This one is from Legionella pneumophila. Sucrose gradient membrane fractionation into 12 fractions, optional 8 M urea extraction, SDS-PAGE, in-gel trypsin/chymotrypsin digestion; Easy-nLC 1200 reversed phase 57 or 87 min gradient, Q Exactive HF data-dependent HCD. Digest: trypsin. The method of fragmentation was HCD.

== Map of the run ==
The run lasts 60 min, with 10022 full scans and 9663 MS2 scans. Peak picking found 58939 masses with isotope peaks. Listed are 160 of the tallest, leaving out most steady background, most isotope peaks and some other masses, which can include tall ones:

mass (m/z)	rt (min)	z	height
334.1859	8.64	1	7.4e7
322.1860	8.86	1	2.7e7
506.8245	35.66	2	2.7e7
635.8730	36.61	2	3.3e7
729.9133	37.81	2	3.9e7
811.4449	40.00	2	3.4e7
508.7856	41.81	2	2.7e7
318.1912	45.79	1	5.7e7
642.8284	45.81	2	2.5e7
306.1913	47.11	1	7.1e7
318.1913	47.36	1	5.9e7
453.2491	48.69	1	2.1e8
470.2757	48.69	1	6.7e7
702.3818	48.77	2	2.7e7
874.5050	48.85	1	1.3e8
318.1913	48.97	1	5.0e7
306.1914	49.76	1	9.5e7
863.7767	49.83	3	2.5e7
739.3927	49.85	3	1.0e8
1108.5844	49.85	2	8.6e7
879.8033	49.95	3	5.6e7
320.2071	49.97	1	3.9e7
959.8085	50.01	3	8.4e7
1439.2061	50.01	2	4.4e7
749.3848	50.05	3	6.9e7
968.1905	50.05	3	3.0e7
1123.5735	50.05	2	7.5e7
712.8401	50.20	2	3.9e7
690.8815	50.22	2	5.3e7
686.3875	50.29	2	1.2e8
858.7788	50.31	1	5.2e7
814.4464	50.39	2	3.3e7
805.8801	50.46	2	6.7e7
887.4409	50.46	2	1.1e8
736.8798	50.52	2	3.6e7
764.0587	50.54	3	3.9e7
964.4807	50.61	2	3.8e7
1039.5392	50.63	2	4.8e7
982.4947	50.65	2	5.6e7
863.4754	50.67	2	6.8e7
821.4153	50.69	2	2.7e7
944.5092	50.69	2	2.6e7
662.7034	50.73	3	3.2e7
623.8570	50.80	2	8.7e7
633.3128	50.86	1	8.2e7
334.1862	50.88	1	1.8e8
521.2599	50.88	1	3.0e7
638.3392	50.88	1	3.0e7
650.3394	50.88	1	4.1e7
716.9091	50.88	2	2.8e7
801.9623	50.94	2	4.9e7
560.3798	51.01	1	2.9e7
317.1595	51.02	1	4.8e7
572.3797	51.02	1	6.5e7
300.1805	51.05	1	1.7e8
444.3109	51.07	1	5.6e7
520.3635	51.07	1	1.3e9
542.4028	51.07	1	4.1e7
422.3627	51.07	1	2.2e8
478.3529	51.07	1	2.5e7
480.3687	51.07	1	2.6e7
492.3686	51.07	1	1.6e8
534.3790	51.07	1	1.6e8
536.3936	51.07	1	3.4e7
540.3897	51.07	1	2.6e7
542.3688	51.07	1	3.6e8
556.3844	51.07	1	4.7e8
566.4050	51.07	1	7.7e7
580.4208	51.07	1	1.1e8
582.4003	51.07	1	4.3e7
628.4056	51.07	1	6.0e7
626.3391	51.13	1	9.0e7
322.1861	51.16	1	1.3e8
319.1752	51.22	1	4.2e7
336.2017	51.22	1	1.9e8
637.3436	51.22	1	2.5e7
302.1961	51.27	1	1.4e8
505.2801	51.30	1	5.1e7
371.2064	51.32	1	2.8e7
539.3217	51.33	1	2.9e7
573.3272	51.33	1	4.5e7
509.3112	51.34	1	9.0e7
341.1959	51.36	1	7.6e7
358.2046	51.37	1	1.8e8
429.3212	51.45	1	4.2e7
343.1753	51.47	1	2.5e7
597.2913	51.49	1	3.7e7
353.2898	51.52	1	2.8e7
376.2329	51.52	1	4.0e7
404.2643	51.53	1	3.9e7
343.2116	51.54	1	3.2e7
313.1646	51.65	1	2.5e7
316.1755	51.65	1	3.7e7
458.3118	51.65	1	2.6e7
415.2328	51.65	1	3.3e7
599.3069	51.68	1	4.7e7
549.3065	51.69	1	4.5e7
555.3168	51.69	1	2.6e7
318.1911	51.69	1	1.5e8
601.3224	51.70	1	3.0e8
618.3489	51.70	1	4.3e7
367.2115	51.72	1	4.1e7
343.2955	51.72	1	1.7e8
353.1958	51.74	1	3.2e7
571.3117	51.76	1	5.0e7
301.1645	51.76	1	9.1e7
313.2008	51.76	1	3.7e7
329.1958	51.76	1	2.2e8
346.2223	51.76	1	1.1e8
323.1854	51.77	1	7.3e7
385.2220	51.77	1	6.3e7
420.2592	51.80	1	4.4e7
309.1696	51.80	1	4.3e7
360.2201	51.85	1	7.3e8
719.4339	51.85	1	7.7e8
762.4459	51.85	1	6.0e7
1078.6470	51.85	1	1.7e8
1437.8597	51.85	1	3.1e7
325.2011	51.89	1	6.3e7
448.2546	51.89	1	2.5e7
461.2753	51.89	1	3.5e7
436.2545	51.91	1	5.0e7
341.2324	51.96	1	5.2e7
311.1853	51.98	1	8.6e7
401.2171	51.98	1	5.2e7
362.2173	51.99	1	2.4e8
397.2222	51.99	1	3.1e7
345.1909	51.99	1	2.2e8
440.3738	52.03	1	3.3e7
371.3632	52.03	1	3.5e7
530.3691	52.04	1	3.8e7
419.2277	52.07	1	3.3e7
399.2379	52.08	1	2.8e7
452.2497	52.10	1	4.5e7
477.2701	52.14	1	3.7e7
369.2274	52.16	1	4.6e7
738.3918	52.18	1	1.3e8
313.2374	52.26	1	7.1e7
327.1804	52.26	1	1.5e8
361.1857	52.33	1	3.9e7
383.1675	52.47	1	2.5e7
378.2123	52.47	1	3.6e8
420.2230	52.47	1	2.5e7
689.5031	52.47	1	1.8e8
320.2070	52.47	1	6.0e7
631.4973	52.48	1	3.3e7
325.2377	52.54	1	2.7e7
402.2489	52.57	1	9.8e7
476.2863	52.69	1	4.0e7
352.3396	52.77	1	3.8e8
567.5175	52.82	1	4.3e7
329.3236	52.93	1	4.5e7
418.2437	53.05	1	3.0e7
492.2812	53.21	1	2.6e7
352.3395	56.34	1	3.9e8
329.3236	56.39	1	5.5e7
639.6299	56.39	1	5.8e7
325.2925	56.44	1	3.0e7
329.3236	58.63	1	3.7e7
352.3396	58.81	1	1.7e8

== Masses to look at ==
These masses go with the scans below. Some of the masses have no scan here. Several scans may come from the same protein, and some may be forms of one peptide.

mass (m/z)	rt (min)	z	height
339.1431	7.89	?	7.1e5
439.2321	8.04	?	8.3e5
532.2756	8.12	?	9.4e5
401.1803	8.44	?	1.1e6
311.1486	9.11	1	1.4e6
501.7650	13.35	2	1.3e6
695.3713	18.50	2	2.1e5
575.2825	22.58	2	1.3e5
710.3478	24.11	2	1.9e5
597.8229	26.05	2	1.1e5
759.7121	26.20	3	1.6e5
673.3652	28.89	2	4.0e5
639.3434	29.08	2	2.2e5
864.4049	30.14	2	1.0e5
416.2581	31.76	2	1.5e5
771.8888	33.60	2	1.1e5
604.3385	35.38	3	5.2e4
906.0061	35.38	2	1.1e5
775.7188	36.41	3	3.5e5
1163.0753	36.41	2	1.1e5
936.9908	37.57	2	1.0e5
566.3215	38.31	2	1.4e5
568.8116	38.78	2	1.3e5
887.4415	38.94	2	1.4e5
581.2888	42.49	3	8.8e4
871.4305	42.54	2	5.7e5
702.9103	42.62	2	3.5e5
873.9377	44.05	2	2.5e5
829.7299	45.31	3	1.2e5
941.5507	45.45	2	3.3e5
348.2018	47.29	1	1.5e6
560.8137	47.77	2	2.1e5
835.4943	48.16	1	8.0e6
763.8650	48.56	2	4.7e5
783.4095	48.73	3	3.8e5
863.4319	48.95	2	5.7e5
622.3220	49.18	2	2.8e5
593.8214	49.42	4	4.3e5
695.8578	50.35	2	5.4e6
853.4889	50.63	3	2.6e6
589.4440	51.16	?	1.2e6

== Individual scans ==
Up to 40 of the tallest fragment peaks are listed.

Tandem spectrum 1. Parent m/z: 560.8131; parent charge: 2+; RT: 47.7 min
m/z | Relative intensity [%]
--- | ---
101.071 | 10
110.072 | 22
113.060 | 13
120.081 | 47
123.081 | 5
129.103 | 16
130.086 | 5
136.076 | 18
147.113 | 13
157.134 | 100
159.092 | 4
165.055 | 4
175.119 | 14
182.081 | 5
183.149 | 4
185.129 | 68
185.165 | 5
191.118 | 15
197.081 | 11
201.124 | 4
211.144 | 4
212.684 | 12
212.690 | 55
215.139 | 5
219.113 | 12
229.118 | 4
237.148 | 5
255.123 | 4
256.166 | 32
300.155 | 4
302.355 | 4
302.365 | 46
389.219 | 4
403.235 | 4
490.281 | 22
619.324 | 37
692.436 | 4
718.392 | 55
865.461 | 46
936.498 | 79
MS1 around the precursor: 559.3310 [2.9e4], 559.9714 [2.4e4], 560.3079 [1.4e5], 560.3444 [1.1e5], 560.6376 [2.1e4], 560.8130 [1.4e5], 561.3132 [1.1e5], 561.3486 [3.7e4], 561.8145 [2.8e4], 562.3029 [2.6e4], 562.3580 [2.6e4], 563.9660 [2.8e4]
Fragment annotation:
120.081 immonium F
157.134 a2
175.119 y1
185.129 b2
191.118 internal AF-CO
201.124 internal VE-CO
219.113 internal AF
229.118 internal VE
256.166 b3
300.155 internal VEA
403.235 b4
490.281 y4
619.324 y5
718.392 y6
865.461 y7
936.498 y8
Potential peptides:
#1 AIAFVEALMR - confident

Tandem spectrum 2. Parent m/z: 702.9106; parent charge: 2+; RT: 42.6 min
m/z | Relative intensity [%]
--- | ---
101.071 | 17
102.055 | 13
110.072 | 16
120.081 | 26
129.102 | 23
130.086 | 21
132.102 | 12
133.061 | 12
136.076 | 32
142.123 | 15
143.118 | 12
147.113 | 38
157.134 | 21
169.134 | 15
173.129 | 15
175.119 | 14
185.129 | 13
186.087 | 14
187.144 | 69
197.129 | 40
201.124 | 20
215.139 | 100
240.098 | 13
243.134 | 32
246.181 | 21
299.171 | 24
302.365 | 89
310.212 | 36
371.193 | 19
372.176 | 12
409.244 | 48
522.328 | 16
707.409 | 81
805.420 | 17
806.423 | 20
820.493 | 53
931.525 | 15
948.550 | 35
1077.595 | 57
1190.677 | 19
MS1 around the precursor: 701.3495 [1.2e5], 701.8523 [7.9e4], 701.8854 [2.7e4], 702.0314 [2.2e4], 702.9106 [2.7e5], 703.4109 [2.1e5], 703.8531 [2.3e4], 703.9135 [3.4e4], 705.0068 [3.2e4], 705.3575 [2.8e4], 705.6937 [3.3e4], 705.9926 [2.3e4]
Fragment annotation:
101.071 immonium Q
102.055 immonium E
129.102 y1-H2O
130.086 y1-NH3
136.076 immonium Y
147.113 y1
186.087 internal GQ
187.144 a2
197.129 b2-H2O
215.139 b2
243.134 internal IE
246.181 y2
299.171 internal QIG
310.212 b3-H2O
371.193 internal IEQ
409.244 y3
522.328 y4
707.409 y6
820.493 y7
931.525 y8-NH3
948.550 y8
1077.595 y9
1190.677 y10
Potential peptides:
#1 LTIEQIGQIYVK - possible
#2 LTIEQLGQIYVK - possible
The sequence fits with Ile and with Leu.

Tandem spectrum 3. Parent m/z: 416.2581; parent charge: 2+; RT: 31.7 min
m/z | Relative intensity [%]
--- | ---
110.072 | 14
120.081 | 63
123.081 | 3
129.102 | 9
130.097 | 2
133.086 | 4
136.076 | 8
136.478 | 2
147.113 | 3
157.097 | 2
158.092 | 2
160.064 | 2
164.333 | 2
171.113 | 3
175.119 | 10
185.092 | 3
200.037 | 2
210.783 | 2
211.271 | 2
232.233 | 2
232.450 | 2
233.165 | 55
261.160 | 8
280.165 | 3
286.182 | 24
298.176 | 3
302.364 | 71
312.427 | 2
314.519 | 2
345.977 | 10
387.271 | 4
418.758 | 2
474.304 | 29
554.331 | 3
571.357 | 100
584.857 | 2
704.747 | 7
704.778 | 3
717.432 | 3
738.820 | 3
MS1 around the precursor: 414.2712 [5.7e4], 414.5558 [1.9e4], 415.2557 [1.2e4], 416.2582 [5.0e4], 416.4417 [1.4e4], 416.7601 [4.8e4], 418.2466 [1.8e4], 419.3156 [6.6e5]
Fragment annotation:
120.081 immonium F
157.097 internal PS-CO
158.092 y1-NH3
175.119 y1
185.092 internal PS
233.165 a2
261.160 b2
280.165 internal PSI-H2O
286.182 y5^2
298.176 internal PSI
387.271 y3
474.304 y4
554.331 y5-NH3
571.357 y5
Potential peptides:
#1 LFPSIVR - probable

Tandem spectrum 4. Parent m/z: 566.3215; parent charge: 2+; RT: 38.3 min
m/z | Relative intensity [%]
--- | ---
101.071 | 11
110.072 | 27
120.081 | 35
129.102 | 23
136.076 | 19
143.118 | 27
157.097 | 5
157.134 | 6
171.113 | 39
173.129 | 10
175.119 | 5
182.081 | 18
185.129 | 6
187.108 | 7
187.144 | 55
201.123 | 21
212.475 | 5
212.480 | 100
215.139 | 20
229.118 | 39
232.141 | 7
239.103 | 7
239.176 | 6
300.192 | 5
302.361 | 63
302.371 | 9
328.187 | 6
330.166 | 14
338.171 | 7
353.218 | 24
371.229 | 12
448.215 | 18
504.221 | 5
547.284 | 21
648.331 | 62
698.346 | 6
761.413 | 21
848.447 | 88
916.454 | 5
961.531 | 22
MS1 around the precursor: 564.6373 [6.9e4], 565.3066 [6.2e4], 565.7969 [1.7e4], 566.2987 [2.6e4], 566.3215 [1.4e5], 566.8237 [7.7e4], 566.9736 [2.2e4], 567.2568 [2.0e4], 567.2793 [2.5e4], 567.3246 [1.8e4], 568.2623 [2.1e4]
Fragment annotation:
143.118 a2
171.113 b2
175.119 y1
232.141 y2
353.218 b4-H2O
371.229 b4
448.215 y4
547.284 y5
648.331 y6
761.413 y7
848.447 y8
961.531 y9
Potential peptides:
#1 VAISITVSEGR - confident

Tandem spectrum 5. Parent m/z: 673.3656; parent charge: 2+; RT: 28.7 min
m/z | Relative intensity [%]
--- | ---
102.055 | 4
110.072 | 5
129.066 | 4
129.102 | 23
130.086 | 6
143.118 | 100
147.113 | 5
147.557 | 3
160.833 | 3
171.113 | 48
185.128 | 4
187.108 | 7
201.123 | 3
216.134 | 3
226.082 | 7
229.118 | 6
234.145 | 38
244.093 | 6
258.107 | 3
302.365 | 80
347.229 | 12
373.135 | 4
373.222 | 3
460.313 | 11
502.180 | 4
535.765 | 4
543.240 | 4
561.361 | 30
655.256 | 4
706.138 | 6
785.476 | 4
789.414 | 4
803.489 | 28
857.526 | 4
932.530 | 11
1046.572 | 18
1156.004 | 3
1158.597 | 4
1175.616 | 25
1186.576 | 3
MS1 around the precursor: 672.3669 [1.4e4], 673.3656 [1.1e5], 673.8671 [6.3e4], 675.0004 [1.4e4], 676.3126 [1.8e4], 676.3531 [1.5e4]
Fragment annotation:
102.055 immonium E
129.102 y1-H2O
130.086 y1-NH3
143.118 a2
147.113 y1
171.113 b2
201.123 internal IS
216.134 y2-H2O
226.082 internal EN-H2O
229.118 internal VE
234.145 y2
244.093 internal EN
347.229 y3
373.135 internal ENE
460.313 y4
502.180 internal ENEE
543.240 b5
561.361 y5
655.256 b6-NH3
785.476 y7-H2O
803.489 y7
932.530 y8
1046.572 y9
1158.597 y10-NH3
1175.616 y10
Potential peptides:
#1 AVENEEITLISK - confident

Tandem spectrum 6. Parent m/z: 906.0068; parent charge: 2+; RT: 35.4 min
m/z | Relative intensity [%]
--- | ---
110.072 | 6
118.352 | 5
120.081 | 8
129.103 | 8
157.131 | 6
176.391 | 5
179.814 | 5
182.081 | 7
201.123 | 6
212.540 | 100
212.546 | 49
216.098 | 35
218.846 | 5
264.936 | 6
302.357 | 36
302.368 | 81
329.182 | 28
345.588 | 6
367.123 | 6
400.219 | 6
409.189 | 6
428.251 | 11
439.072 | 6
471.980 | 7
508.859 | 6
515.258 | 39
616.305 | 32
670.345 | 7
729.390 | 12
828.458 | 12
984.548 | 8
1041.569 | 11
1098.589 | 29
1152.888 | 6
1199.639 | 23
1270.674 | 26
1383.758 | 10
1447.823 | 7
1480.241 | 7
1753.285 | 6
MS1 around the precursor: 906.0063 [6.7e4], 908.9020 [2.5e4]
Fragment annotation:
216.098 b2
329.182 b3
428.251 b4
515.258 y4
616.305 y5
729.390 y6
828.458 y7
984.548 y9
1041.569 y10
1098.589 y11
1199.639 y12
1270.674 y13
1383.758 y14
Potential peptides:
#1 TNIVLATGGGVVITPENR - confident

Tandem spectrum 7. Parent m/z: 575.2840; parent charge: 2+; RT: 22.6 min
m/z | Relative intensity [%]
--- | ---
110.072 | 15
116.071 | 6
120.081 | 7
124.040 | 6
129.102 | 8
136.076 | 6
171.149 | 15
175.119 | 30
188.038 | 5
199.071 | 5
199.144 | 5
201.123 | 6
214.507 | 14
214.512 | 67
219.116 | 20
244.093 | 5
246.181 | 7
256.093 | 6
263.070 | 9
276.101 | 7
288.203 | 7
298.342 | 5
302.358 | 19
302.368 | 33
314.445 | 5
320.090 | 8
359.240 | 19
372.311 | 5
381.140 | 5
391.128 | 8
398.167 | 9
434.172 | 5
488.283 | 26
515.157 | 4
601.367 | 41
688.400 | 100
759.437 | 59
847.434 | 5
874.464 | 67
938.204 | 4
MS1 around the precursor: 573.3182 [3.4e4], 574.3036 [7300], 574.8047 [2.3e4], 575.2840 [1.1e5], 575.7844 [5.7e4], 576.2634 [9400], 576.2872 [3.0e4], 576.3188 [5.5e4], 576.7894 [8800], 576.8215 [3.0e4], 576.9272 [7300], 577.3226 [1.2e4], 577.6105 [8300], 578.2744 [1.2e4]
Fragment annotation:
175.119 y1
201.123 internal SL
263.070 internal M(+15.99)D
276.101 b3
288.203 y2
320.090 internal GM(+15.99)D
359.240 y3
391.128 b4
398.167 b5-CH4SO
488.283 y4
601.367 y5
688.400 y6
759.437 y7
874.464 y8
Potential peptides:
#1 AGM(+15.99)DASLEALR - confident

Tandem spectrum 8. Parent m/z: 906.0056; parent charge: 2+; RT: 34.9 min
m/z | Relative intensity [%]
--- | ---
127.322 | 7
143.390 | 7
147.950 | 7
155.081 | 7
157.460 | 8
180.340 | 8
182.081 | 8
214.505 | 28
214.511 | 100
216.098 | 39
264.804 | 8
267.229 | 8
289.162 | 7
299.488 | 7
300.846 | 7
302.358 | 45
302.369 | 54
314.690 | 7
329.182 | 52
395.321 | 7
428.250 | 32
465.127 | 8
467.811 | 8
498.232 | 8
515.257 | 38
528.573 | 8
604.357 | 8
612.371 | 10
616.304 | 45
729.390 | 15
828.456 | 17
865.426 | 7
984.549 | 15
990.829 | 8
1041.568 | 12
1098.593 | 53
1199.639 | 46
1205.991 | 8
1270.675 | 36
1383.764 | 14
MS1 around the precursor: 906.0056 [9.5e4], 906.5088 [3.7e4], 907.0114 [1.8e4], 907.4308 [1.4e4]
Same precursor as scan 6. Recurring here: scan 6's y6, y7, y9, y10, y11, y12, y13 and y14.
Fragment annotation:
216.098 b2
289.162 y2
329.182 b3
428.250 b4
498.232 y4-NH3
515.257 y4
612.371 b6
616.304 y5
729.390 y6
828.456 y7
984.549 y9
1041.568 y10
1098.593 y11
1199.639 y12
1270.675 y13
1383.764 y14
Potential peptides:
#1 TNIVLATGGGVVITPENR - confident

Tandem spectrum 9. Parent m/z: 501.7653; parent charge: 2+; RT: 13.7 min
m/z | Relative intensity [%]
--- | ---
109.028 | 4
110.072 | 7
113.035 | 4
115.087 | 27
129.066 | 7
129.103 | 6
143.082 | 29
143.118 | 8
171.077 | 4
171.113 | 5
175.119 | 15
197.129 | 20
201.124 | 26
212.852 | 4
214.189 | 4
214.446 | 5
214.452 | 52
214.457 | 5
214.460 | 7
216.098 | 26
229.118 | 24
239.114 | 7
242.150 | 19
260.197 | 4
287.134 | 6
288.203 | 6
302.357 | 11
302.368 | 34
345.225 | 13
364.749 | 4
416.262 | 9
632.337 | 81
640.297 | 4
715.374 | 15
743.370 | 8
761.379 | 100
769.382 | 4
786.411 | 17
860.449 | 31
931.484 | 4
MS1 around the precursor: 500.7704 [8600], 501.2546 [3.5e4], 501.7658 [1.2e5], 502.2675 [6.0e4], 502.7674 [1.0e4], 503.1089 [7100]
Fragment annotation:
115.087 a2
129.066 internal AG
143.082 b2
143.118 internal AV-CO
171.113 internal AV
175.119 y1
201.124 internal VE-CO
216.098 internal SAG
229.118 internal VE
242.150 b3
288.203 y2
345.225 y3
416.262 y4
632.337 y6
640.297 b7-H2O
743.370 y7-H2O
761.379 y7
860.449 y8
931.484 y9
Potential peptides:
#1 AAVEESAGIR - confident

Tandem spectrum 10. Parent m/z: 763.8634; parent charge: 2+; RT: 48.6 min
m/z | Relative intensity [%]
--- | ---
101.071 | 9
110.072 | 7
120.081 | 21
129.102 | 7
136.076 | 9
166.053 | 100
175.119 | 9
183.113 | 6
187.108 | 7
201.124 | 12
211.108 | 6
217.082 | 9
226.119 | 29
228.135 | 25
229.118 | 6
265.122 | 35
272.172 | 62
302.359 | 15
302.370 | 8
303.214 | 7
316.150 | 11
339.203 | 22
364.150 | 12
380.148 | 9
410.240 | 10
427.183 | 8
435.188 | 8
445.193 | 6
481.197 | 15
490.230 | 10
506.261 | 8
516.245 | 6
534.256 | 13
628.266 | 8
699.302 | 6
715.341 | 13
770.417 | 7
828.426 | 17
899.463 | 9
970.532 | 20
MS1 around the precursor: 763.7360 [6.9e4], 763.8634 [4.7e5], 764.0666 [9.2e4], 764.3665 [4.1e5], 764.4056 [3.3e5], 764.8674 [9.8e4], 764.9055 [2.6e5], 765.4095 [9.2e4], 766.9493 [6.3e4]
Fragment annotation:
101.071 immonium Q
120.081 immonium F
166.053 y1
201.124 y2-CH4SO
211.108 b2-NH3
217.082 internal TD
226.119 internal PQ
228.135 b2
265.122 y2
316.150 y3-CH4SO
339.203 internal PQI
364.150 internal FTD
380.148 y3
410.240 internal PQIA
435.188 internal AFTD
481.197 y4
490.230 b4
628.266 y5
699.302 y6
715.341 b6
828.426 b7
899.463 b8
Potential peptides:
#1 LNFDPQIAFTDVM(+15.99) - confident

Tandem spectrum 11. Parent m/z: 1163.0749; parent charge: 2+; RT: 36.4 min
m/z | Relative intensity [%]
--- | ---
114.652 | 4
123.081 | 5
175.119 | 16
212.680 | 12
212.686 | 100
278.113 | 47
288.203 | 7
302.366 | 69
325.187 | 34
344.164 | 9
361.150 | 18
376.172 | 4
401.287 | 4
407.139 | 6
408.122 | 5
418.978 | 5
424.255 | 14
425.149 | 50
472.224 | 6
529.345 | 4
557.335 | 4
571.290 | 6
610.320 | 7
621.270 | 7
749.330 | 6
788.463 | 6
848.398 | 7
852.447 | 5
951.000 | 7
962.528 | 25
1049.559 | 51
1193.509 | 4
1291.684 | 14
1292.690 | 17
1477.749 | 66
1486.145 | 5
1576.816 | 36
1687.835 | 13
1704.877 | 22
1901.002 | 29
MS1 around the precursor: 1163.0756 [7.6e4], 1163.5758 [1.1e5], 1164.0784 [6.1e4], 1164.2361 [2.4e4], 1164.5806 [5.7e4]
Fragment annotation:
175.119 y1
278.113 b2
288.203 y2
325.187 internal PVQ
344.164 internal M(+15.99)PV
361.150 b3-CH4SO
401.287 y3
407.139 b3-H2O
408.122 b3-NH3
424.255 internal PVQV
425.149 b3
472.224 internal M(+15.99)PVQ
529.345 y4
610.320 internal PVQVGE
621.270 b5
749.330 b6
788.463 y7
848.398 b7
951.000 y18^2
962.528 y9
1049.559 y10
1291.684 y12
1292.690 y12+i
1477.749 y14
1576.816 y15
1687.835 y16-NH3
1704.877 y16
1901.002 y18
Potential peptides:
#1 NYM(+15.99)PVQVGEEISSSSTAQIIR - confident

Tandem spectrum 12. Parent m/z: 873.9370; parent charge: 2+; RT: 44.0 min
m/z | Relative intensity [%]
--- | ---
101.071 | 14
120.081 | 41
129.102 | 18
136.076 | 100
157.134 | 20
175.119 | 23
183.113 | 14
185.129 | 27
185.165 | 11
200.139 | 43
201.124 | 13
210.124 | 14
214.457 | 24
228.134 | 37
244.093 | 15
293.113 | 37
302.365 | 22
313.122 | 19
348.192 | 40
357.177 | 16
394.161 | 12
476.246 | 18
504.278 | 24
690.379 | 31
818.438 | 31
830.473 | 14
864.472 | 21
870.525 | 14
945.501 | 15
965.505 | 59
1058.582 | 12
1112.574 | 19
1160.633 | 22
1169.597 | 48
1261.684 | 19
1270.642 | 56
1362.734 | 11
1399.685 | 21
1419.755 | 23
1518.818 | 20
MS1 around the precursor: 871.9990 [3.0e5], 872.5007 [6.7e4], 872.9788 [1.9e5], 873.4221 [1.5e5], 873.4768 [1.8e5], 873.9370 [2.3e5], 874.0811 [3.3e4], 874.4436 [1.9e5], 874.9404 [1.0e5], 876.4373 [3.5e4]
Fragment annotation:
101.071 immonium Q
120.081 immonium F
136.076 immonium Y
157.134 a2
175.119 y1
183.113 internal SL-H2O
185.129 b2
201.124 internal SL
293.113 internal YE
348.192 b3
394.161 internal YET
504.278 y4
690.379 y6
818.438 y7
965.505 y8
1112.574 y9
1169.597 y10
1270.642 y11
1399.685 y12
Potential peptides:
#1 ALYETGFFQSVSLER - confident

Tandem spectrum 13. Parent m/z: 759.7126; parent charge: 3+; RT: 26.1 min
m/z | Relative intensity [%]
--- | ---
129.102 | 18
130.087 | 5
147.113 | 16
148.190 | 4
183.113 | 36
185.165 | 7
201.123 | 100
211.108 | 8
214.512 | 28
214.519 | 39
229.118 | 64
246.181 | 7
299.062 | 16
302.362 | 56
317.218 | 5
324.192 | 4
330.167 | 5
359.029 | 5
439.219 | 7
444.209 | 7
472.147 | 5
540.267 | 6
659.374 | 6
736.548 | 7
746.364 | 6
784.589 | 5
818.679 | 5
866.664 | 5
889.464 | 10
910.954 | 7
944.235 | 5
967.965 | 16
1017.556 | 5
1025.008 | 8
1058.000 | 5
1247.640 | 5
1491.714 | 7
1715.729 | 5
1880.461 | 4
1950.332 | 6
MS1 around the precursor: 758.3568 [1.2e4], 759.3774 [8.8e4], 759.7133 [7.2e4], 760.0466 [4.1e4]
Fragment annotation:
129.102 y1-H2O
130.087 y1-NH3
147.113 y1
201.123 a2
211.108 b2-H2O
229.118 b2
246.181 y2
317.218 y3
324.192 b3-H2O
330.167 internal IDT
439.219 b4-H2O
444.209 internal IDTN
540.267 b5-H2O
746.364 y13^2
967.965 y17^2
1491.714 y13
Potential peptides:
#1 EVIDTNIEETEKTEQAEAVK as its M+1 isotope - probable

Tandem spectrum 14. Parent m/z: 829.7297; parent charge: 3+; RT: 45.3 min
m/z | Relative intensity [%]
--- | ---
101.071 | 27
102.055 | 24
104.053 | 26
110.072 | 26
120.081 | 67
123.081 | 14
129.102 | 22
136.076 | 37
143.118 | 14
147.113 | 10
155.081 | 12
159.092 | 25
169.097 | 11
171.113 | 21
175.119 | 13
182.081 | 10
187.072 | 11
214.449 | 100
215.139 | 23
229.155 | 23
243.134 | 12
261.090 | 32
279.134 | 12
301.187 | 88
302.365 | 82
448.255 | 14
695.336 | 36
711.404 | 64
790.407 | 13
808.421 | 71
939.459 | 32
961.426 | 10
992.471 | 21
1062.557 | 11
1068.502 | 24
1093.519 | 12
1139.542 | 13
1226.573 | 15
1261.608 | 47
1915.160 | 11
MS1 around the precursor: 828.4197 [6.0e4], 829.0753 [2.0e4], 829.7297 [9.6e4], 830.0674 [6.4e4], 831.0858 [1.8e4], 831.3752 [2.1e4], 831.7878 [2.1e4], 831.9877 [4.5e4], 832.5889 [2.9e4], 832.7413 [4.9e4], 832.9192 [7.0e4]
Fragment annotation:
101.071 immonium Q
102.055 immonium E
104.053 immonium M
110.072 immonium H
120.081 immonium F
129.102 y1-H2O
147.113 y1
155.081 internal PG
169.097 internal PA
215.139 internal IE-CO
243.134 internal IE
261.090 internal ME
301.187 y3
448.255 y4
695.336 b6
790.407 b7-H2O
808.421 b7
939.459 b8
992.471 y9
1068.502 b9
1093.519 y10
1139.542 b10
1226.573 b11
1261.608 y12
Potential peptides:
#1 HSVIEEIMEASPATSAEQEFPGK - confident

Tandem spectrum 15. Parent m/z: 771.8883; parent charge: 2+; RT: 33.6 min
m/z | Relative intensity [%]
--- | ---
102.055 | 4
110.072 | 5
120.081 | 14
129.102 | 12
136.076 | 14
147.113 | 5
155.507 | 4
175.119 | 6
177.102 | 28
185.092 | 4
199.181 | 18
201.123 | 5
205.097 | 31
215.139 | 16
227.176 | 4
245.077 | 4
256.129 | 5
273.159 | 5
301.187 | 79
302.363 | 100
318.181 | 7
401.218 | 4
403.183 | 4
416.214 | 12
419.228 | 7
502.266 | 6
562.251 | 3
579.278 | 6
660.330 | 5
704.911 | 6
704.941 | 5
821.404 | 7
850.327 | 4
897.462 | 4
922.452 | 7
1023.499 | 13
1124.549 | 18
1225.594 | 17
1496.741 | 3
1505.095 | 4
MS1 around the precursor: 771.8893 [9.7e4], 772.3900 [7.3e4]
Fragment annotation:
102.055 immonium E
120.081 immonium F
129.102 y1-H2O
136.076 immonium Y
147.113 y1
177.102 a2
205.097 b2
215.139 internal IT
301.187 y3
318.181 b3
401.218 b4-H2O
416.214 y4
419.228 b4
502.266 b5-H2O
562.251 y5-NH3
579.278 y5
821.404 y7
922.452 y8
1023.499 y9
1124.549 y10
1225.594 y11
Potential peptides:
#1 GFITTTTEIYDPGK - confident

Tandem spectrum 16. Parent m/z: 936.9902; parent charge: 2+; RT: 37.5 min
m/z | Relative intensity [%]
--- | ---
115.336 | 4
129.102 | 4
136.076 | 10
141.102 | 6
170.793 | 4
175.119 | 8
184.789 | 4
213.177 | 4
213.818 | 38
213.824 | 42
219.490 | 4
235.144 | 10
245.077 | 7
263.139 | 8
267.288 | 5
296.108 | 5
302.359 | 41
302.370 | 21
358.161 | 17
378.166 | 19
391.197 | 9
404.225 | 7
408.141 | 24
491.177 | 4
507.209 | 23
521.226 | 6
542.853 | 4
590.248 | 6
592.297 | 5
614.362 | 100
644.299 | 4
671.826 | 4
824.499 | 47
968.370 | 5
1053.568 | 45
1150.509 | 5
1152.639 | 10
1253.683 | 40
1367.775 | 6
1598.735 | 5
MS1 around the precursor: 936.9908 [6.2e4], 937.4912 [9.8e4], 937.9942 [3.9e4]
Fragment annotation:
136.076 immonium Y
175.119 y1
235.144 a2
245.077 internal DE
263.139 b2
358.161 internal DEI
378.166 b3
404.225 y3
408.141 internal YDE
507.209 b4
521.226 internal YDEI
614.362 y5
824.499 y7
1053.568 y9
1152.639 y10
1253.683 y11
Potential peptides:
#1 VYDEITVDNPIPLTQR - confident

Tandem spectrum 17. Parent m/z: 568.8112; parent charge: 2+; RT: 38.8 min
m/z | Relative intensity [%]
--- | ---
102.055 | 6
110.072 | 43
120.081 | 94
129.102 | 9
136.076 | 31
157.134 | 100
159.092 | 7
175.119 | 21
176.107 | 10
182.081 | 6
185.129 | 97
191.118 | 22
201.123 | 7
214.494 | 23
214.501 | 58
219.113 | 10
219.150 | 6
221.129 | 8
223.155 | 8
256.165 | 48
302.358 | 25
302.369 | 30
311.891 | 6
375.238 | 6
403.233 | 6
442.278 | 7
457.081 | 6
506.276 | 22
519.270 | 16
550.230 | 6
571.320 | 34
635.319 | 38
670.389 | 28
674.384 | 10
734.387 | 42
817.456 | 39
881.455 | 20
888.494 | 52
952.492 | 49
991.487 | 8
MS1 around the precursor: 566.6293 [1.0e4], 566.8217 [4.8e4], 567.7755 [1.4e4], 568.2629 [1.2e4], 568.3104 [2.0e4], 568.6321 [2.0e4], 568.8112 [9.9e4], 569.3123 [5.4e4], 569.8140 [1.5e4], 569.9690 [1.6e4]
Against scan 1, the neutral mass is about 16.00 Da heavier. Recurring here: scan 1's b2, b3, b4 and y1. Shifted by that mass: scan 1's y4 to 506.276, y5 to 635.319, y6 to 734.387, y7 to 881.455, y8 to 952.492.
Fragment annotation:
102.055 immonium E
120.081 immonium F
157.134 a2
175.119 y1
185.129 b2
191.118 internal AF-CO
219.113 internal AF
256.165 b3
375.238 a4
403.233 b4
442.278 y4-CH4SO
506.276 y4
571.320 y5-CH4SO
635.319 y5
670.389 y6-CH4SO
734.387 y6
817.456 y7-CH4SO
881.455 y7
888.494 y8-CH4SO
952.492 y8
Potential peptides:
#1 AIAFVEALM(+15.99)R - confident

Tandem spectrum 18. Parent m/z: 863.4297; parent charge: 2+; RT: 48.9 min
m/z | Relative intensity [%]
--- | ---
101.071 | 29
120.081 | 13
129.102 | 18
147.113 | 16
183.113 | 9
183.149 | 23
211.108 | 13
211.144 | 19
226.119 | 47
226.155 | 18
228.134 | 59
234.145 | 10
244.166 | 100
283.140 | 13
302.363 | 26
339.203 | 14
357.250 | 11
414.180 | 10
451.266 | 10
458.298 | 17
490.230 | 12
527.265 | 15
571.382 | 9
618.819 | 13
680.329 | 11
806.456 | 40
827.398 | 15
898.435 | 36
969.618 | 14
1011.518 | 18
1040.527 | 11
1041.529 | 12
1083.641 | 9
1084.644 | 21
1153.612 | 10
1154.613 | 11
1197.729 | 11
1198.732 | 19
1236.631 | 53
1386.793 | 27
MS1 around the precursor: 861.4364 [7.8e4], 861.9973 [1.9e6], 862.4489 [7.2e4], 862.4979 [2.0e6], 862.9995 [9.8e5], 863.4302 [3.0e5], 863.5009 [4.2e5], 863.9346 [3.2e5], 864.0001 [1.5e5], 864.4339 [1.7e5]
Relative to scan 10, the neutral mass is about 199.13 Da heavier. The peaks in common include that scan's b2 and b4. Shifted by that mass: that scan's y4 to 680.329 (y6 here), y5 to 827.398 (y7 here), y6 to 898.435 (y8 here).
Fragment annotation:
101.071 immonium Q
120.081 immonium F
129.102 y1-H2O
147.113 y1
211.108 b2-NH3
228.134 b2
234.145 y2
490.230 b4
618.819 y11^2
680.329 y6
827.398 y7
898.435 y8
1011.518 y9
1236.631 y11
Potential peptides:
#1 LNFDPQIAFTDVMSK - confident
Likely interfering peptide: LPQGMIDGNLLITLPK, 2+, precursor 862.00. Ions: b2 211.144, y2 244.166, b3 339.203, y3 357.250, y4 458.298, b5 527.265, y5 571.382, y10 1083.641

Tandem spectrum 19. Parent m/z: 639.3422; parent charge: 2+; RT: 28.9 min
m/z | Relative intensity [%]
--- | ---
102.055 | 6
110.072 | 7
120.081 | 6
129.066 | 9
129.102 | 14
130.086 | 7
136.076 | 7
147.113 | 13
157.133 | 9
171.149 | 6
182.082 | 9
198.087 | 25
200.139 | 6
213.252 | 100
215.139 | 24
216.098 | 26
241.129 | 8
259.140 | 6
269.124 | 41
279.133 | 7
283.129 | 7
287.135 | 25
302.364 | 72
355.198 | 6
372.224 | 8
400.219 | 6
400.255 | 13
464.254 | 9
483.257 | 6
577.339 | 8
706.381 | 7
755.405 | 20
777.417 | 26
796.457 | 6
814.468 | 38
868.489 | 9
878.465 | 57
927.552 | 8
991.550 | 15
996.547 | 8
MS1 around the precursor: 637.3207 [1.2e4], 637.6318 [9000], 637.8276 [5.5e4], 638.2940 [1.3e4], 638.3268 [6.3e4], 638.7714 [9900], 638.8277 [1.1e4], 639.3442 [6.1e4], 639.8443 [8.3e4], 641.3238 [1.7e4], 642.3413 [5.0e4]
Fragment annotation:
102.055 immonium E
129.066 b2
129.102 y1-H2O
130.086 y1-NH3
147.113 y1
198.087 b3-H2O
215.139 internal LT
216.098 b3
259.140 a4
269.124 b4-H2O
287.135 b4
372.224 a5
400.219 b5
400.255 y4-CH4SO
464.254 y4
483.257 b6-H2O
577.339 y5
706.381 y6
777.417 y7
814.468 y8-CH4SO
878.465 y8
927.552 y9-CH4SO
991.550 y9
Potential peptides:
#1 AGSALTAEIGLM(+15.99)K - confident

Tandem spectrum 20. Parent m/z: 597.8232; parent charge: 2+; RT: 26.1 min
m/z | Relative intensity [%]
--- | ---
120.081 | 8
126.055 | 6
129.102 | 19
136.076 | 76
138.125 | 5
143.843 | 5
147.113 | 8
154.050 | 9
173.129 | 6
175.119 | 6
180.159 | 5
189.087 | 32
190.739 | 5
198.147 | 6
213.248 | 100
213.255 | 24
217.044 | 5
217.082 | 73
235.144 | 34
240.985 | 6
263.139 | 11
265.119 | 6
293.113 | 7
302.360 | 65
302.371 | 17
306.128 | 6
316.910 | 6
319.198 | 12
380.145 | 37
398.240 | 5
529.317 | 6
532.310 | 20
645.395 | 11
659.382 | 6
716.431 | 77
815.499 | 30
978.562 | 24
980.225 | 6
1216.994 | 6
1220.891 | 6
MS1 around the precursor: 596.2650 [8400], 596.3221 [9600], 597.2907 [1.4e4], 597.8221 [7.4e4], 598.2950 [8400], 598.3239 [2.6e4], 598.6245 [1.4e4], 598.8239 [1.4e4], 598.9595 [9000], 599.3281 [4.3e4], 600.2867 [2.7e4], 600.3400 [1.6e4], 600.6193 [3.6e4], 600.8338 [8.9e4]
Fragment annotation:
129.102 y1-H2O
136.076 immonium Y
147.113 y1
189.087 a2
217.082 b2
235.144 internal YV-CO
263.139 internal YV
265.119 internal EY-CO
293.113 internal EY
319.198 y3
380.145 b3
398.240 internal VAIN
532.310 y5
645.395 y6
716.431 y7
815.499 y8
978.562 y9
Potential peptides:
#1 SEYVAINVTAK - confident

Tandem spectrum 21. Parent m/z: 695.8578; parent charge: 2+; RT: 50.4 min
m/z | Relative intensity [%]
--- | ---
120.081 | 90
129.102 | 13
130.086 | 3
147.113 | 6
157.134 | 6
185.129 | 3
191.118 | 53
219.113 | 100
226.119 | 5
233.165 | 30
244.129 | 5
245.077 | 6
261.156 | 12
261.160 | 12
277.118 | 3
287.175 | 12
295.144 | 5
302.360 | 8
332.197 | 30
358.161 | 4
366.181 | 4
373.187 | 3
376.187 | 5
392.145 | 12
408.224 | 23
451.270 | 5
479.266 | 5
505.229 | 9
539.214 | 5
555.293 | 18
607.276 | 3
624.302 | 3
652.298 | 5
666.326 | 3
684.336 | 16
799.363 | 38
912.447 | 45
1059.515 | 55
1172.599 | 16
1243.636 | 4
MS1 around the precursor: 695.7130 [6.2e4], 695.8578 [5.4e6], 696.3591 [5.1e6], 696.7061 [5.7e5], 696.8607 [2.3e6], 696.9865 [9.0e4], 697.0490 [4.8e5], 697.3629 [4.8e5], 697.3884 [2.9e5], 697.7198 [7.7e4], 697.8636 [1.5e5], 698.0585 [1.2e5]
Fragment annotation:
120.081 immonium F
129.102 y1-H2O
130.086 y1-NH3
147.113 y1
157.134 internal AI-CO
185.129 internal AI
191.118 a2
219.113 b2
233.165 internal IF-CO
244.129 y2-NH3
245.077 internal DE
261.156 y2
261.160 internal IF
277.118 internal EF
295.144 internal FF
332.197 b3
358.161 internal LDE
376.187 internal FLD
392.145 internal DEF
408.224 y3
451.270 a4
479.266 b4
505.229 internal FLDE
539.214 internal DEFF
555.293 y4
666.326 y5-H2O
684.336 y5
799.363 y6
912.447 y7
1059.515 y8
1172.599 y9
1243.636 y10
Potential peptides:
#1 FAIFLDEFFNK - confident

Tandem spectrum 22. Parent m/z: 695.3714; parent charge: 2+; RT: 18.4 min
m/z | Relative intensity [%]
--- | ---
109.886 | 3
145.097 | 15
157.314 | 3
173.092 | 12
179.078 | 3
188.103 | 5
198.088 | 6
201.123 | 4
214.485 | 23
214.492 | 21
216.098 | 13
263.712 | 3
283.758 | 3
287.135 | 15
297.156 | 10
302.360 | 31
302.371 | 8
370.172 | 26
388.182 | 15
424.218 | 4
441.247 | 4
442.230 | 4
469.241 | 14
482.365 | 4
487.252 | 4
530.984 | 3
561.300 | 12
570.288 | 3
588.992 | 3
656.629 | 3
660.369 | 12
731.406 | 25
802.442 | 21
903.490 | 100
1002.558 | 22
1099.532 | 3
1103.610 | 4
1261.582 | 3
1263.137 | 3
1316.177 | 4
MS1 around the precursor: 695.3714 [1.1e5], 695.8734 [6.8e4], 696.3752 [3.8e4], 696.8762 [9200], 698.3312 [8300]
Fragment annotation:
145.097 a2
173.092 b2
188.103 internal NT-CO
198.088 internal NT-H2O
201.123 internal TV
216.098 internal NT
287.135 b3
370.172 b4-H2O
388.182 b4
469.241 b5-H2O
487.252 b5
561.300 y5
570.288 b6-H2O
660.369 y6
731.406 y7
802.442 y8
903.490 y9
1002.558 y10
1103.610 y11
Potential peptides:
#1 TANTVTAAVNNSVK - confident

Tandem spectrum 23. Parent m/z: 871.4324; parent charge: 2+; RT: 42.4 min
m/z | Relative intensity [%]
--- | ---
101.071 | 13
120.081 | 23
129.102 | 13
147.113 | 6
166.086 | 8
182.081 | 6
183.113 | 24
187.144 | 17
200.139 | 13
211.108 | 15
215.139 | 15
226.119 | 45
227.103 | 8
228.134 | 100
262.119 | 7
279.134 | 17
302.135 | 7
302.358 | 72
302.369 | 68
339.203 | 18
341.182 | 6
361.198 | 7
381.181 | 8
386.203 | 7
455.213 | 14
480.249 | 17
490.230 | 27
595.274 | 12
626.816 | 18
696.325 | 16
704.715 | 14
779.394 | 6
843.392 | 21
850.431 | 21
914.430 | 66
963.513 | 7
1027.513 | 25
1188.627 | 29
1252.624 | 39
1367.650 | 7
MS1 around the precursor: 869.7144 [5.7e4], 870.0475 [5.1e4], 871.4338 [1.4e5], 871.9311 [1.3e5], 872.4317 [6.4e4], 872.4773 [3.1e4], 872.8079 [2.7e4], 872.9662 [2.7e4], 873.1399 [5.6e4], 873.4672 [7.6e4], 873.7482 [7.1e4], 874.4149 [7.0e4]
Relative to scan 18, the neutral mass is about 16.01 Da heavier. The peaks in common include scan 18's b2, b4 and y1. Shifted by that mass: that scan's y6 to 696.325, y7 to 843.392, y8 to 914.430, y9 to 1027.513, y11 to 1252.624.
Fragment annotation:
101.071 immonium Q
120.081 immonium F
129.102 y1-H2O
147.113 y1
200.139 a2
211.108 b2-NH3
226.119 internal PQ
228.134 b2
262.119 internal NF
339.203 internal PQI
381.181 y3
480.249 y4
490.230 b4
595.274 y5
626.816 y11^2
696.325 y6
779.394 y7-CH4SO
843.392 y7
850.431 y8-CH4SO
914.430 y8
963.513 y9-CH4SO
1027.513 y9
1188.627 y11-CH4SO
1252.624 y11
1367.650 y12
Potential peptides:
#1 LNFDPQIAFTDVM(+15.99)SK - confident

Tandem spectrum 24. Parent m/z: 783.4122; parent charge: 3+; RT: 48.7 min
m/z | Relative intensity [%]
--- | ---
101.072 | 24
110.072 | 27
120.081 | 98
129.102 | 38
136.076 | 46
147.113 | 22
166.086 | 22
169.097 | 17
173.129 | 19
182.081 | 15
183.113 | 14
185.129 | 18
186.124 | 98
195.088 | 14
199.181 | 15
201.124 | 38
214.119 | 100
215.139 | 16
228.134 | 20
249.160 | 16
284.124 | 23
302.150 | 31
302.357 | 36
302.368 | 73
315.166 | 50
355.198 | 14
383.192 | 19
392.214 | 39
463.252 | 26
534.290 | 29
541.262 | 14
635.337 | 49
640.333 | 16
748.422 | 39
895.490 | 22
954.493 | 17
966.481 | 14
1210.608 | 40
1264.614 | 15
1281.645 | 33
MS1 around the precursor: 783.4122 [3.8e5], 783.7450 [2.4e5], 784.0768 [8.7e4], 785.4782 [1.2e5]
Fragment annotation:
120.081 immonium F
129.102 y1-H2O
147.113 y1
169.097 internal PA
173.129 internal VT-CO
183.113 internal VT-H2O
185.129 internal LA
186.124 a2
201.124 internal VT
214.119 b2
215.139 internal LT
284.124 internal PAD
315.166 b3
383.192 internal PADV
392.214 y4
463.252 y5
534.290 y6
541.262 internal PADVSA
635.337 y7
748.422 y8
895.490 y9
954.493 b10
1210.608 y12
1264.614 y13-NH3
1281.645 y13
Potential peptides:
#1 NVTPADVSAVLASNNFLTAAGSTK - confident

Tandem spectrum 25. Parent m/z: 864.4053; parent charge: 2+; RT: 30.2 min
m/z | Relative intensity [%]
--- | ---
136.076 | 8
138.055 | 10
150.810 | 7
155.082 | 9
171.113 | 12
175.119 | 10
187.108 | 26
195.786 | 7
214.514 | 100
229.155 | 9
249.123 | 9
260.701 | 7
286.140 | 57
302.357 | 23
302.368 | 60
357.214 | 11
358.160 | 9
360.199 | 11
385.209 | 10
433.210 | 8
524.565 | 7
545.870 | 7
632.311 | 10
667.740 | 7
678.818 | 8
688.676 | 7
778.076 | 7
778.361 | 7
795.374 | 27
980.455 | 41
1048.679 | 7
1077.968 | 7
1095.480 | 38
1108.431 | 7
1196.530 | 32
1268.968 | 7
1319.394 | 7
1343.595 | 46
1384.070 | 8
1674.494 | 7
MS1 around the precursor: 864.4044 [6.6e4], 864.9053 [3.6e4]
Fragment annotation:
136.076 immonium Y
171.113 b2
175.119 y1
249.123 internal FT
286.140 b3
357.214 a4
360.199 y3
385.209 b4
632.311 y6
795.374 y7
980.455 y9
1095.480 y10
1196.530 y11
1343.595 y12
Potential peptides:
#1 GIDVFTDGQYNASGQR - confident

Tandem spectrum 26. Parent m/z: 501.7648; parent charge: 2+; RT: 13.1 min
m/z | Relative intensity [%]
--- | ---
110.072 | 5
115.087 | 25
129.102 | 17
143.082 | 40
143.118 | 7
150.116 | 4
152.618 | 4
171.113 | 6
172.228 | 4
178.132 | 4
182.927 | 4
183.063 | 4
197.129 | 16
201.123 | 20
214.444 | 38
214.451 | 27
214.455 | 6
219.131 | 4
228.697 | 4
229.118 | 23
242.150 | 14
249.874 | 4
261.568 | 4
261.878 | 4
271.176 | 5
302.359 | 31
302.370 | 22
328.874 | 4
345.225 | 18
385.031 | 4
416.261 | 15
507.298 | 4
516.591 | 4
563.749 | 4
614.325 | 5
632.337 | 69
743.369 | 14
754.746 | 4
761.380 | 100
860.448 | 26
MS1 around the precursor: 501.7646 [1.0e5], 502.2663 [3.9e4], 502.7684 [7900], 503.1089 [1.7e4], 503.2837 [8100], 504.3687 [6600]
Same precursor as scan 9. The peaks in common include that scan's b2, b3, y3, y4, y6, y7 and y8.
Fragment annotation:
115.087 a2
143.082 b2
143.118 internal AV-CO
171.113 internal AV
201.123 internal VE-CO
229.118 internal VE
242.150 b3
271.176 y2-NH3
345.225 y3
416.261 y4
614.325 y6-H2O
632.337 y6
743.369 y7-H2O
761.380 y7
860.448 y8
Potential peptides:
#1 AAVEESAGIR - confident

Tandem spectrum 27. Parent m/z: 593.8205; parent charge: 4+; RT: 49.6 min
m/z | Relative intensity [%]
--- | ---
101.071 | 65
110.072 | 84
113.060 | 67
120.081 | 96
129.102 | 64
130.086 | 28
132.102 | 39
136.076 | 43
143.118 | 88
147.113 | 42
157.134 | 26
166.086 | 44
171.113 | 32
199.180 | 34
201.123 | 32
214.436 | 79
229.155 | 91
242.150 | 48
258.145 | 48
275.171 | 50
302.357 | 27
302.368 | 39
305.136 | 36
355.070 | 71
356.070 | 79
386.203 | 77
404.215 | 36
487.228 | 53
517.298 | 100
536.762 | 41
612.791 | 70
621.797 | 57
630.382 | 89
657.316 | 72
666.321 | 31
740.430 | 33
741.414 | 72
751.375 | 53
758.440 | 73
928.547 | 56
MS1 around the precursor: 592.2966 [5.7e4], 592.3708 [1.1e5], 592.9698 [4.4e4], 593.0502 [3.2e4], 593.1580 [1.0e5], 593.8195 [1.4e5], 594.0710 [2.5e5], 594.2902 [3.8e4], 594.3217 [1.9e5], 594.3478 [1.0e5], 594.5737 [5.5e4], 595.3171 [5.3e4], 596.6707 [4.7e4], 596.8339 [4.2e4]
Fragment annotation:
101.071 immonium Q
110.072 immonium H
129.102 a2
130.086 y1-NH3
143.118 internal LG-CO
147.113 y1
171.113 internal LG
242.150 internal IQ
258.145 y2-NH3
275.171 y2
386.203 y3-H2O
404.215 y3
487.228 b9^2
517.298 y4
536.762 b10^2
621.797 b12-H2O^2
630.382 y5
657.316 b13-H2O^2
666.321 b13^2
740.430 y6-H2O
741.414 y6-NH3
751.375 b15^2
758.440 y6
928.547 y8
Potential peptides:
#1 GVHENHLADVSTALGIQILEQK - confident

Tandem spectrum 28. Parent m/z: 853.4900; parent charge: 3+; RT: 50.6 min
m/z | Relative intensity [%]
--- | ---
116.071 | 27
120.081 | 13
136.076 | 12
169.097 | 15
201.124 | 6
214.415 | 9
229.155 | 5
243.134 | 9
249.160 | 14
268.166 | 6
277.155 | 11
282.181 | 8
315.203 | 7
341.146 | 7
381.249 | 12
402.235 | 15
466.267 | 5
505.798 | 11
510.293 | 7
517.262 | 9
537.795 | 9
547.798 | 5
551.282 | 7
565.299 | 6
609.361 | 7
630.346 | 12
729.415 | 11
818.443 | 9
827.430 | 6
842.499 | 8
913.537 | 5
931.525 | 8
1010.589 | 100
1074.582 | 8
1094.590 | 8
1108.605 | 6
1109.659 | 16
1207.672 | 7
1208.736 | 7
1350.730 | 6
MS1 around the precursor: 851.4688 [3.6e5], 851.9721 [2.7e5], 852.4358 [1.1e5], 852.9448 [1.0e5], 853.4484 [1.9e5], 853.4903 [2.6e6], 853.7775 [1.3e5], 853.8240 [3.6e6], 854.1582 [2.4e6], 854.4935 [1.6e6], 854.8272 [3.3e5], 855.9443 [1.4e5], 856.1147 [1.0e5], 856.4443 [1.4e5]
Fragment annotation:
136.076 immonium Y
201.124 y2-NH3
249.160 a2
268.166 internal PAV
277.155 b2
282.181 internal LPA
315.203 y3
341.146 internal PEN
381.249 internal LPAV
402.235 y4
510.293 internal PAVIE
517.262 y5
551.282 internal PENPL
609.361 internal PAVIEV
630.346 y6
827.430 b7
1094.590 b10
1207.672 b11
Potential peptides:
#1 YLPENPLPAVIEVVPALIIDSPAK - probable

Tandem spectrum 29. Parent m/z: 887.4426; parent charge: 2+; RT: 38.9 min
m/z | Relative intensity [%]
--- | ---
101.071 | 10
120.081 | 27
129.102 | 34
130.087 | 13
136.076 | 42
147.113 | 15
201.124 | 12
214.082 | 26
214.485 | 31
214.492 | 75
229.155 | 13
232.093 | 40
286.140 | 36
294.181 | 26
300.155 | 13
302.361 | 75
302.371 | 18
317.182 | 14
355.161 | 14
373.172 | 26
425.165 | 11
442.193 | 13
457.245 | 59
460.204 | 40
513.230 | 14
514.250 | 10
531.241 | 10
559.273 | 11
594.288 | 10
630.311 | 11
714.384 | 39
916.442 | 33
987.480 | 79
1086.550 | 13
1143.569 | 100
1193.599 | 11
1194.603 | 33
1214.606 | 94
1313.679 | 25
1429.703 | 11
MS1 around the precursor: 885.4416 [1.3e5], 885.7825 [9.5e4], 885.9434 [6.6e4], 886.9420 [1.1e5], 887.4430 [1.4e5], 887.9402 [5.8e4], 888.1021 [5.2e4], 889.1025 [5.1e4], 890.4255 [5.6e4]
Fragment annotation:
120.081 immonium F
129.102 y1-H2O
130.087 y1-NH3
136.076 immonium Y
147.113 y1
214.082 b3-H2O
232.093 b3
286.140 internal GLD
294.181 y2
373.172 internal SGLD
442.193 b5-H2O
457.245 y3
460.204 b5
559.273 b6
630.311 b7
714.384 y6
916.442 y8
987.480 y9
1086.550 y10
1143.569 y11
1214.606 y12
1313.679 y13
Potential peptides:
#1 SSGLDVAGVASDTGVYFK as its M+1 isotope - confident

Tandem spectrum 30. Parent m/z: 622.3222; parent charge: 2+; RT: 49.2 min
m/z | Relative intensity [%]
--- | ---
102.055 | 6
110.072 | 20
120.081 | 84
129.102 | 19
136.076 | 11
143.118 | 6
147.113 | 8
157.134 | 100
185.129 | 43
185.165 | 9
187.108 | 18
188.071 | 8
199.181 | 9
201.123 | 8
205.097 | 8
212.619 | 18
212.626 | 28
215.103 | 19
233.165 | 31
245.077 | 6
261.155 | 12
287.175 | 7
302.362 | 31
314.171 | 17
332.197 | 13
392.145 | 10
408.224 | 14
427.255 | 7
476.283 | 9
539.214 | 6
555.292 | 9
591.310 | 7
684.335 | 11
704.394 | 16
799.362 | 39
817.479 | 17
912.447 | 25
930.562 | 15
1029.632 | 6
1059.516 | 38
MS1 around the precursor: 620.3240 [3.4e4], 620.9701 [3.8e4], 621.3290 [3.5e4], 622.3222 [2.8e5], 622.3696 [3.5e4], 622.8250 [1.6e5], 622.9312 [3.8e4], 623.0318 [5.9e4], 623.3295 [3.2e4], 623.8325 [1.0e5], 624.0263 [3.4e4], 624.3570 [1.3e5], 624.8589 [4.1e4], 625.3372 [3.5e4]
Against scan 21, this peptide measures about 147.07 Da lighter. The peaks in common include scan 21's y1, y2, y3, y4, y5, y6, y7 and y8. Shifted by that mass: scan 21's b3 to 185.129 (b2 here), b4 to 332.197 (b3 here).
Fragment annotation:
102.055 immonium E
120.081 immonium F
129.102 y1-H2O
147.113 y1
157.134 a2
185.129 b2
245.077 internal DE
261.155 y2
332.197 b3
392.145 internal DEF
408.224 y3
539.214 internal DEFF
555.292 y4
684.335 y5
799.362 y6
912.447 y7
1059.516 y8
Potential peptides:
#1 AIFLDEFFNK - confident

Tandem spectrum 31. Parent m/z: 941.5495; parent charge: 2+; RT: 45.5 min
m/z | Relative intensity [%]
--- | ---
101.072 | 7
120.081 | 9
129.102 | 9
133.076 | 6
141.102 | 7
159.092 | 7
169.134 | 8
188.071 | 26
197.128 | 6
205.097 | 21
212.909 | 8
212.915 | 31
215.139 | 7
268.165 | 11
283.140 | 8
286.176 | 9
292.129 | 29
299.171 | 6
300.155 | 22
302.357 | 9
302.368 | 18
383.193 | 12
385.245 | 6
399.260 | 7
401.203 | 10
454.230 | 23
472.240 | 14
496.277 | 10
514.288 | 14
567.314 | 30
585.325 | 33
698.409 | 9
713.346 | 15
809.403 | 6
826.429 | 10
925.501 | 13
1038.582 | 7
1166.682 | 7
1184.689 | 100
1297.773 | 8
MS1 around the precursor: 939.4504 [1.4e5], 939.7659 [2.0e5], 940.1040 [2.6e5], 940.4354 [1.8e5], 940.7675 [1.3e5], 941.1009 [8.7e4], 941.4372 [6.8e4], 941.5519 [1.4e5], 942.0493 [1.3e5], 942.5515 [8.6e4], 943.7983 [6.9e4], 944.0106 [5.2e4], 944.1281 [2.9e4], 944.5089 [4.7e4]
Fragment annotation:
129.102 y1-H2O
268.165 internal LTA-H2O
286.176 internal LTA
300.155 b3
399.260 internal LTAI
401.203 internal ADLT
496.277 b5-H2O
514.288 b5
567.314 b6-H2O
585.325 b6
698.409 b7
1166.682 y11-H2O
1184.689 y11
1297.773 y12
Potential peptides:
#1 LADLTAIPTGETNIIVLK - possible

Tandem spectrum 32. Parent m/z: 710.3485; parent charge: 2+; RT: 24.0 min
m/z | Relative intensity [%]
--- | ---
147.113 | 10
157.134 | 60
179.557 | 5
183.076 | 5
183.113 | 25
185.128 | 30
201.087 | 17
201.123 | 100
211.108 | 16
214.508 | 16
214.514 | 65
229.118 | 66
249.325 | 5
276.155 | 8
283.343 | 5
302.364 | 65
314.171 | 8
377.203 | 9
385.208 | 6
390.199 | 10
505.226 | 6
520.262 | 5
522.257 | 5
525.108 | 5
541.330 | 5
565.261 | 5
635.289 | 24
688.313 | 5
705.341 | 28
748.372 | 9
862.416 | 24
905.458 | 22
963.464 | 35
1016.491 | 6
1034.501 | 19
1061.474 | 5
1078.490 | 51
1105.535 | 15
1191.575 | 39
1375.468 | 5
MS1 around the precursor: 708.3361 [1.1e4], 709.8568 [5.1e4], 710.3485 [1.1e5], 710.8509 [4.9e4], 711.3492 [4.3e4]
Fragment annotation:
147.113 y1
201.123 a2
211.108 b2-H2O
229.118 b2
276.155 y2
377.203 y3
635.289 y5
748.372 y6
862.416 y7
963.464 y8
1078.490 y9
1191.575 y10
Potential peptides:
#1 EVIDTNIEETEK - confident

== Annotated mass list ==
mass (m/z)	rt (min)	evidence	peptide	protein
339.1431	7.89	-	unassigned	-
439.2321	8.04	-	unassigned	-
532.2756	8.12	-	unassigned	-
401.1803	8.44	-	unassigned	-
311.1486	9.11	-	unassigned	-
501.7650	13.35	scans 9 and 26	AAVEESAGIR	Multidrug resistance protein (Q5ZXL1)
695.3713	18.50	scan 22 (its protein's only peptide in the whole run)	TANTVTAAVNNSVK	SPOR domain-containing protein (A0AAN5T0Z7) (rests on one peptide)
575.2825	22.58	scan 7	AGM(+15.99)DASLEALR	bamA
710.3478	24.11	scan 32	EVIDTNIEETEK	a variant or close relative of plsY
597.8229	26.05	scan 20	SEYVAINVTAK	Multidrug resistance protein (Q5ZXL1)
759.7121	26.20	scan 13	EVIDTNIEETEKTEQAEAVK as its M+1 isotope	a variant or close relative of plsY
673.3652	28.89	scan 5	AVENEEITLISK	dotL
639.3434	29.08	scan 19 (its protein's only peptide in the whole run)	AGSALTAEIGLM(+15.99)K	Intermembrane phospholipid transport system permease protein MlaE (A0A378K6B1) (rests on one peptide)
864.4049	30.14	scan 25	GIDVFTDGQYNASGQR	Fe-S protein (A0AAN5PL69)
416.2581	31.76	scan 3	LFPSIVR	Multidrug resistance protein (Q5ZXL1)
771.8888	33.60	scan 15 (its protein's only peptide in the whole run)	GFITTTTEIYDPGK	penA (rests on one peptide)
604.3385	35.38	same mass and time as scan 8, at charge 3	TNIVLATGGGVVITPENR	aroK
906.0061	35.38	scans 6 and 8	TNIVLATGGGVVITPENR	aroK
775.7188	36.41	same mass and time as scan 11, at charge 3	NYM(+15.99)PVQVGEEISSSSTAQIIR	bamA
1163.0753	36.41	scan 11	NYM(+15.99)PVQVGEEISSSSTAQIIR	bamA
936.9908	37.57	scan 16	VYDEITVDNPIPLTQR	BON domain-containing protein (A0AAN5T4S9)
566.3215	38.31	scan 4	VAISITVSEGR	bamA
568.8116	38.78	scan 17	AIAFVEALM(+15.99)R	dotL
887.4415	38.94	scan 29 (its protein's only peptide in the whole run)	SSGLDVAGVASDTGVYFK as its M+1 isotope	Mevalonate kinase (A0AAN5PK07) (rests on one peptide)
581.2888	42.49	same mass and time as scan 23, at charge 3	LNFDPQIAFTDVM(+15.99)SK	Multidrug resistance protein (Q5ZXL1)
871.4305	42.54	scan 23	LNFDPQIAFTDVM(+15.99)SK	Multidrug resistance protein (Q5ZXL1)
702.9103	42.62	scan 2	LTIEQIGQIYVK (I or L uncertain)	Multidrug resistance protein (Q5ZXL1)
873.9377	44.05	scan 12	ALYETGFFQSVSLER	bamA
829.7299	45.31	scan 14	HSVIEEIMEASPATSAEQEFPGK	plsY
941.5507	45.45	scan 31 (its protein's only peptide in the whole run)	LADLTAIPTGETNIIVLK (uncertain)	Peptide MFS transporter (A0AAN5R537), if the peptide is right (rests on one peptide)
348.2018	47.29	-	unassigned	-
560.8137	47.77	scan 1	AIAFVEALMR	dotL
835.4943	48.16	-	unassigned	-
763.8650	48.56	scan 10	LNFDPQIAFTDVM(+15.99)	Multidrug resistance protein (Q5ZXL1)
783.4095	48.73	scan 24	NVTPADVSAVLASNNFLTAAGSTK	Multidrug resistance protein (Q5ZXL1)
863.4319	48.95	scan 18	LNFDPQIAFTDVMSK	Multidrug resistance protein (Q5ZXL1)
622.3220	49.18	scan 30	AIFLDEFFNK	Multidrug resistance protein (Q5ZXL1)
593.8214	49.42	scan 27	GVHENHLADVSTALGIQILEQK	Fe-S protein (A0AAN5PL69)
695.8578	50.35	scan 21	FAIFLDEFFNK	Multidrug resistance protein (Q5ZXL1)
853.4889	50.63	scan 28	YLPENPLPAVIEVVPALIIDSPAK	a variant or close relative of ftsX
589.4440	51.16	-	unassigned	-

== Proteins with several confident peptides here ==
- Scans 1, 5 and 17: 2 peptides of Type 4 coupling protein DotL (dotL, Q5ZYC6). These scans cover residues 244-253 and 622-633 of its 783 residues.
- Scans 2, 3, 9, 10, 18, 20, 21, 23, 24, 26 and 30: 9 peptides of Multidrug resistance protein (lpg0720, Q5ZXL1). These scans cover residues 97-111, 197-231, 302-308, 498-508, 751-762 and 933-942 of its 1015 residues.
- Scans 4, 7, 11 and 12: 4 peptides of Outer membrane protein assembly factor BamA (bamA, Q5ZY66). These scans cover residues 66-101, 185-195 and 239-249 of its 786 residues.
- Scans 13, 14 and 32: 3 peptides of Glycerol-3-phosphate acyltransferase (plsY, Q5ZT09) or of its close relatives.
- Scans 25 and 27: 2 peptides of Fe-S protein (JBJ86_12340, A0AAN5PL69). These scans cover residues 55-70 and 108-129 of its 333 residues.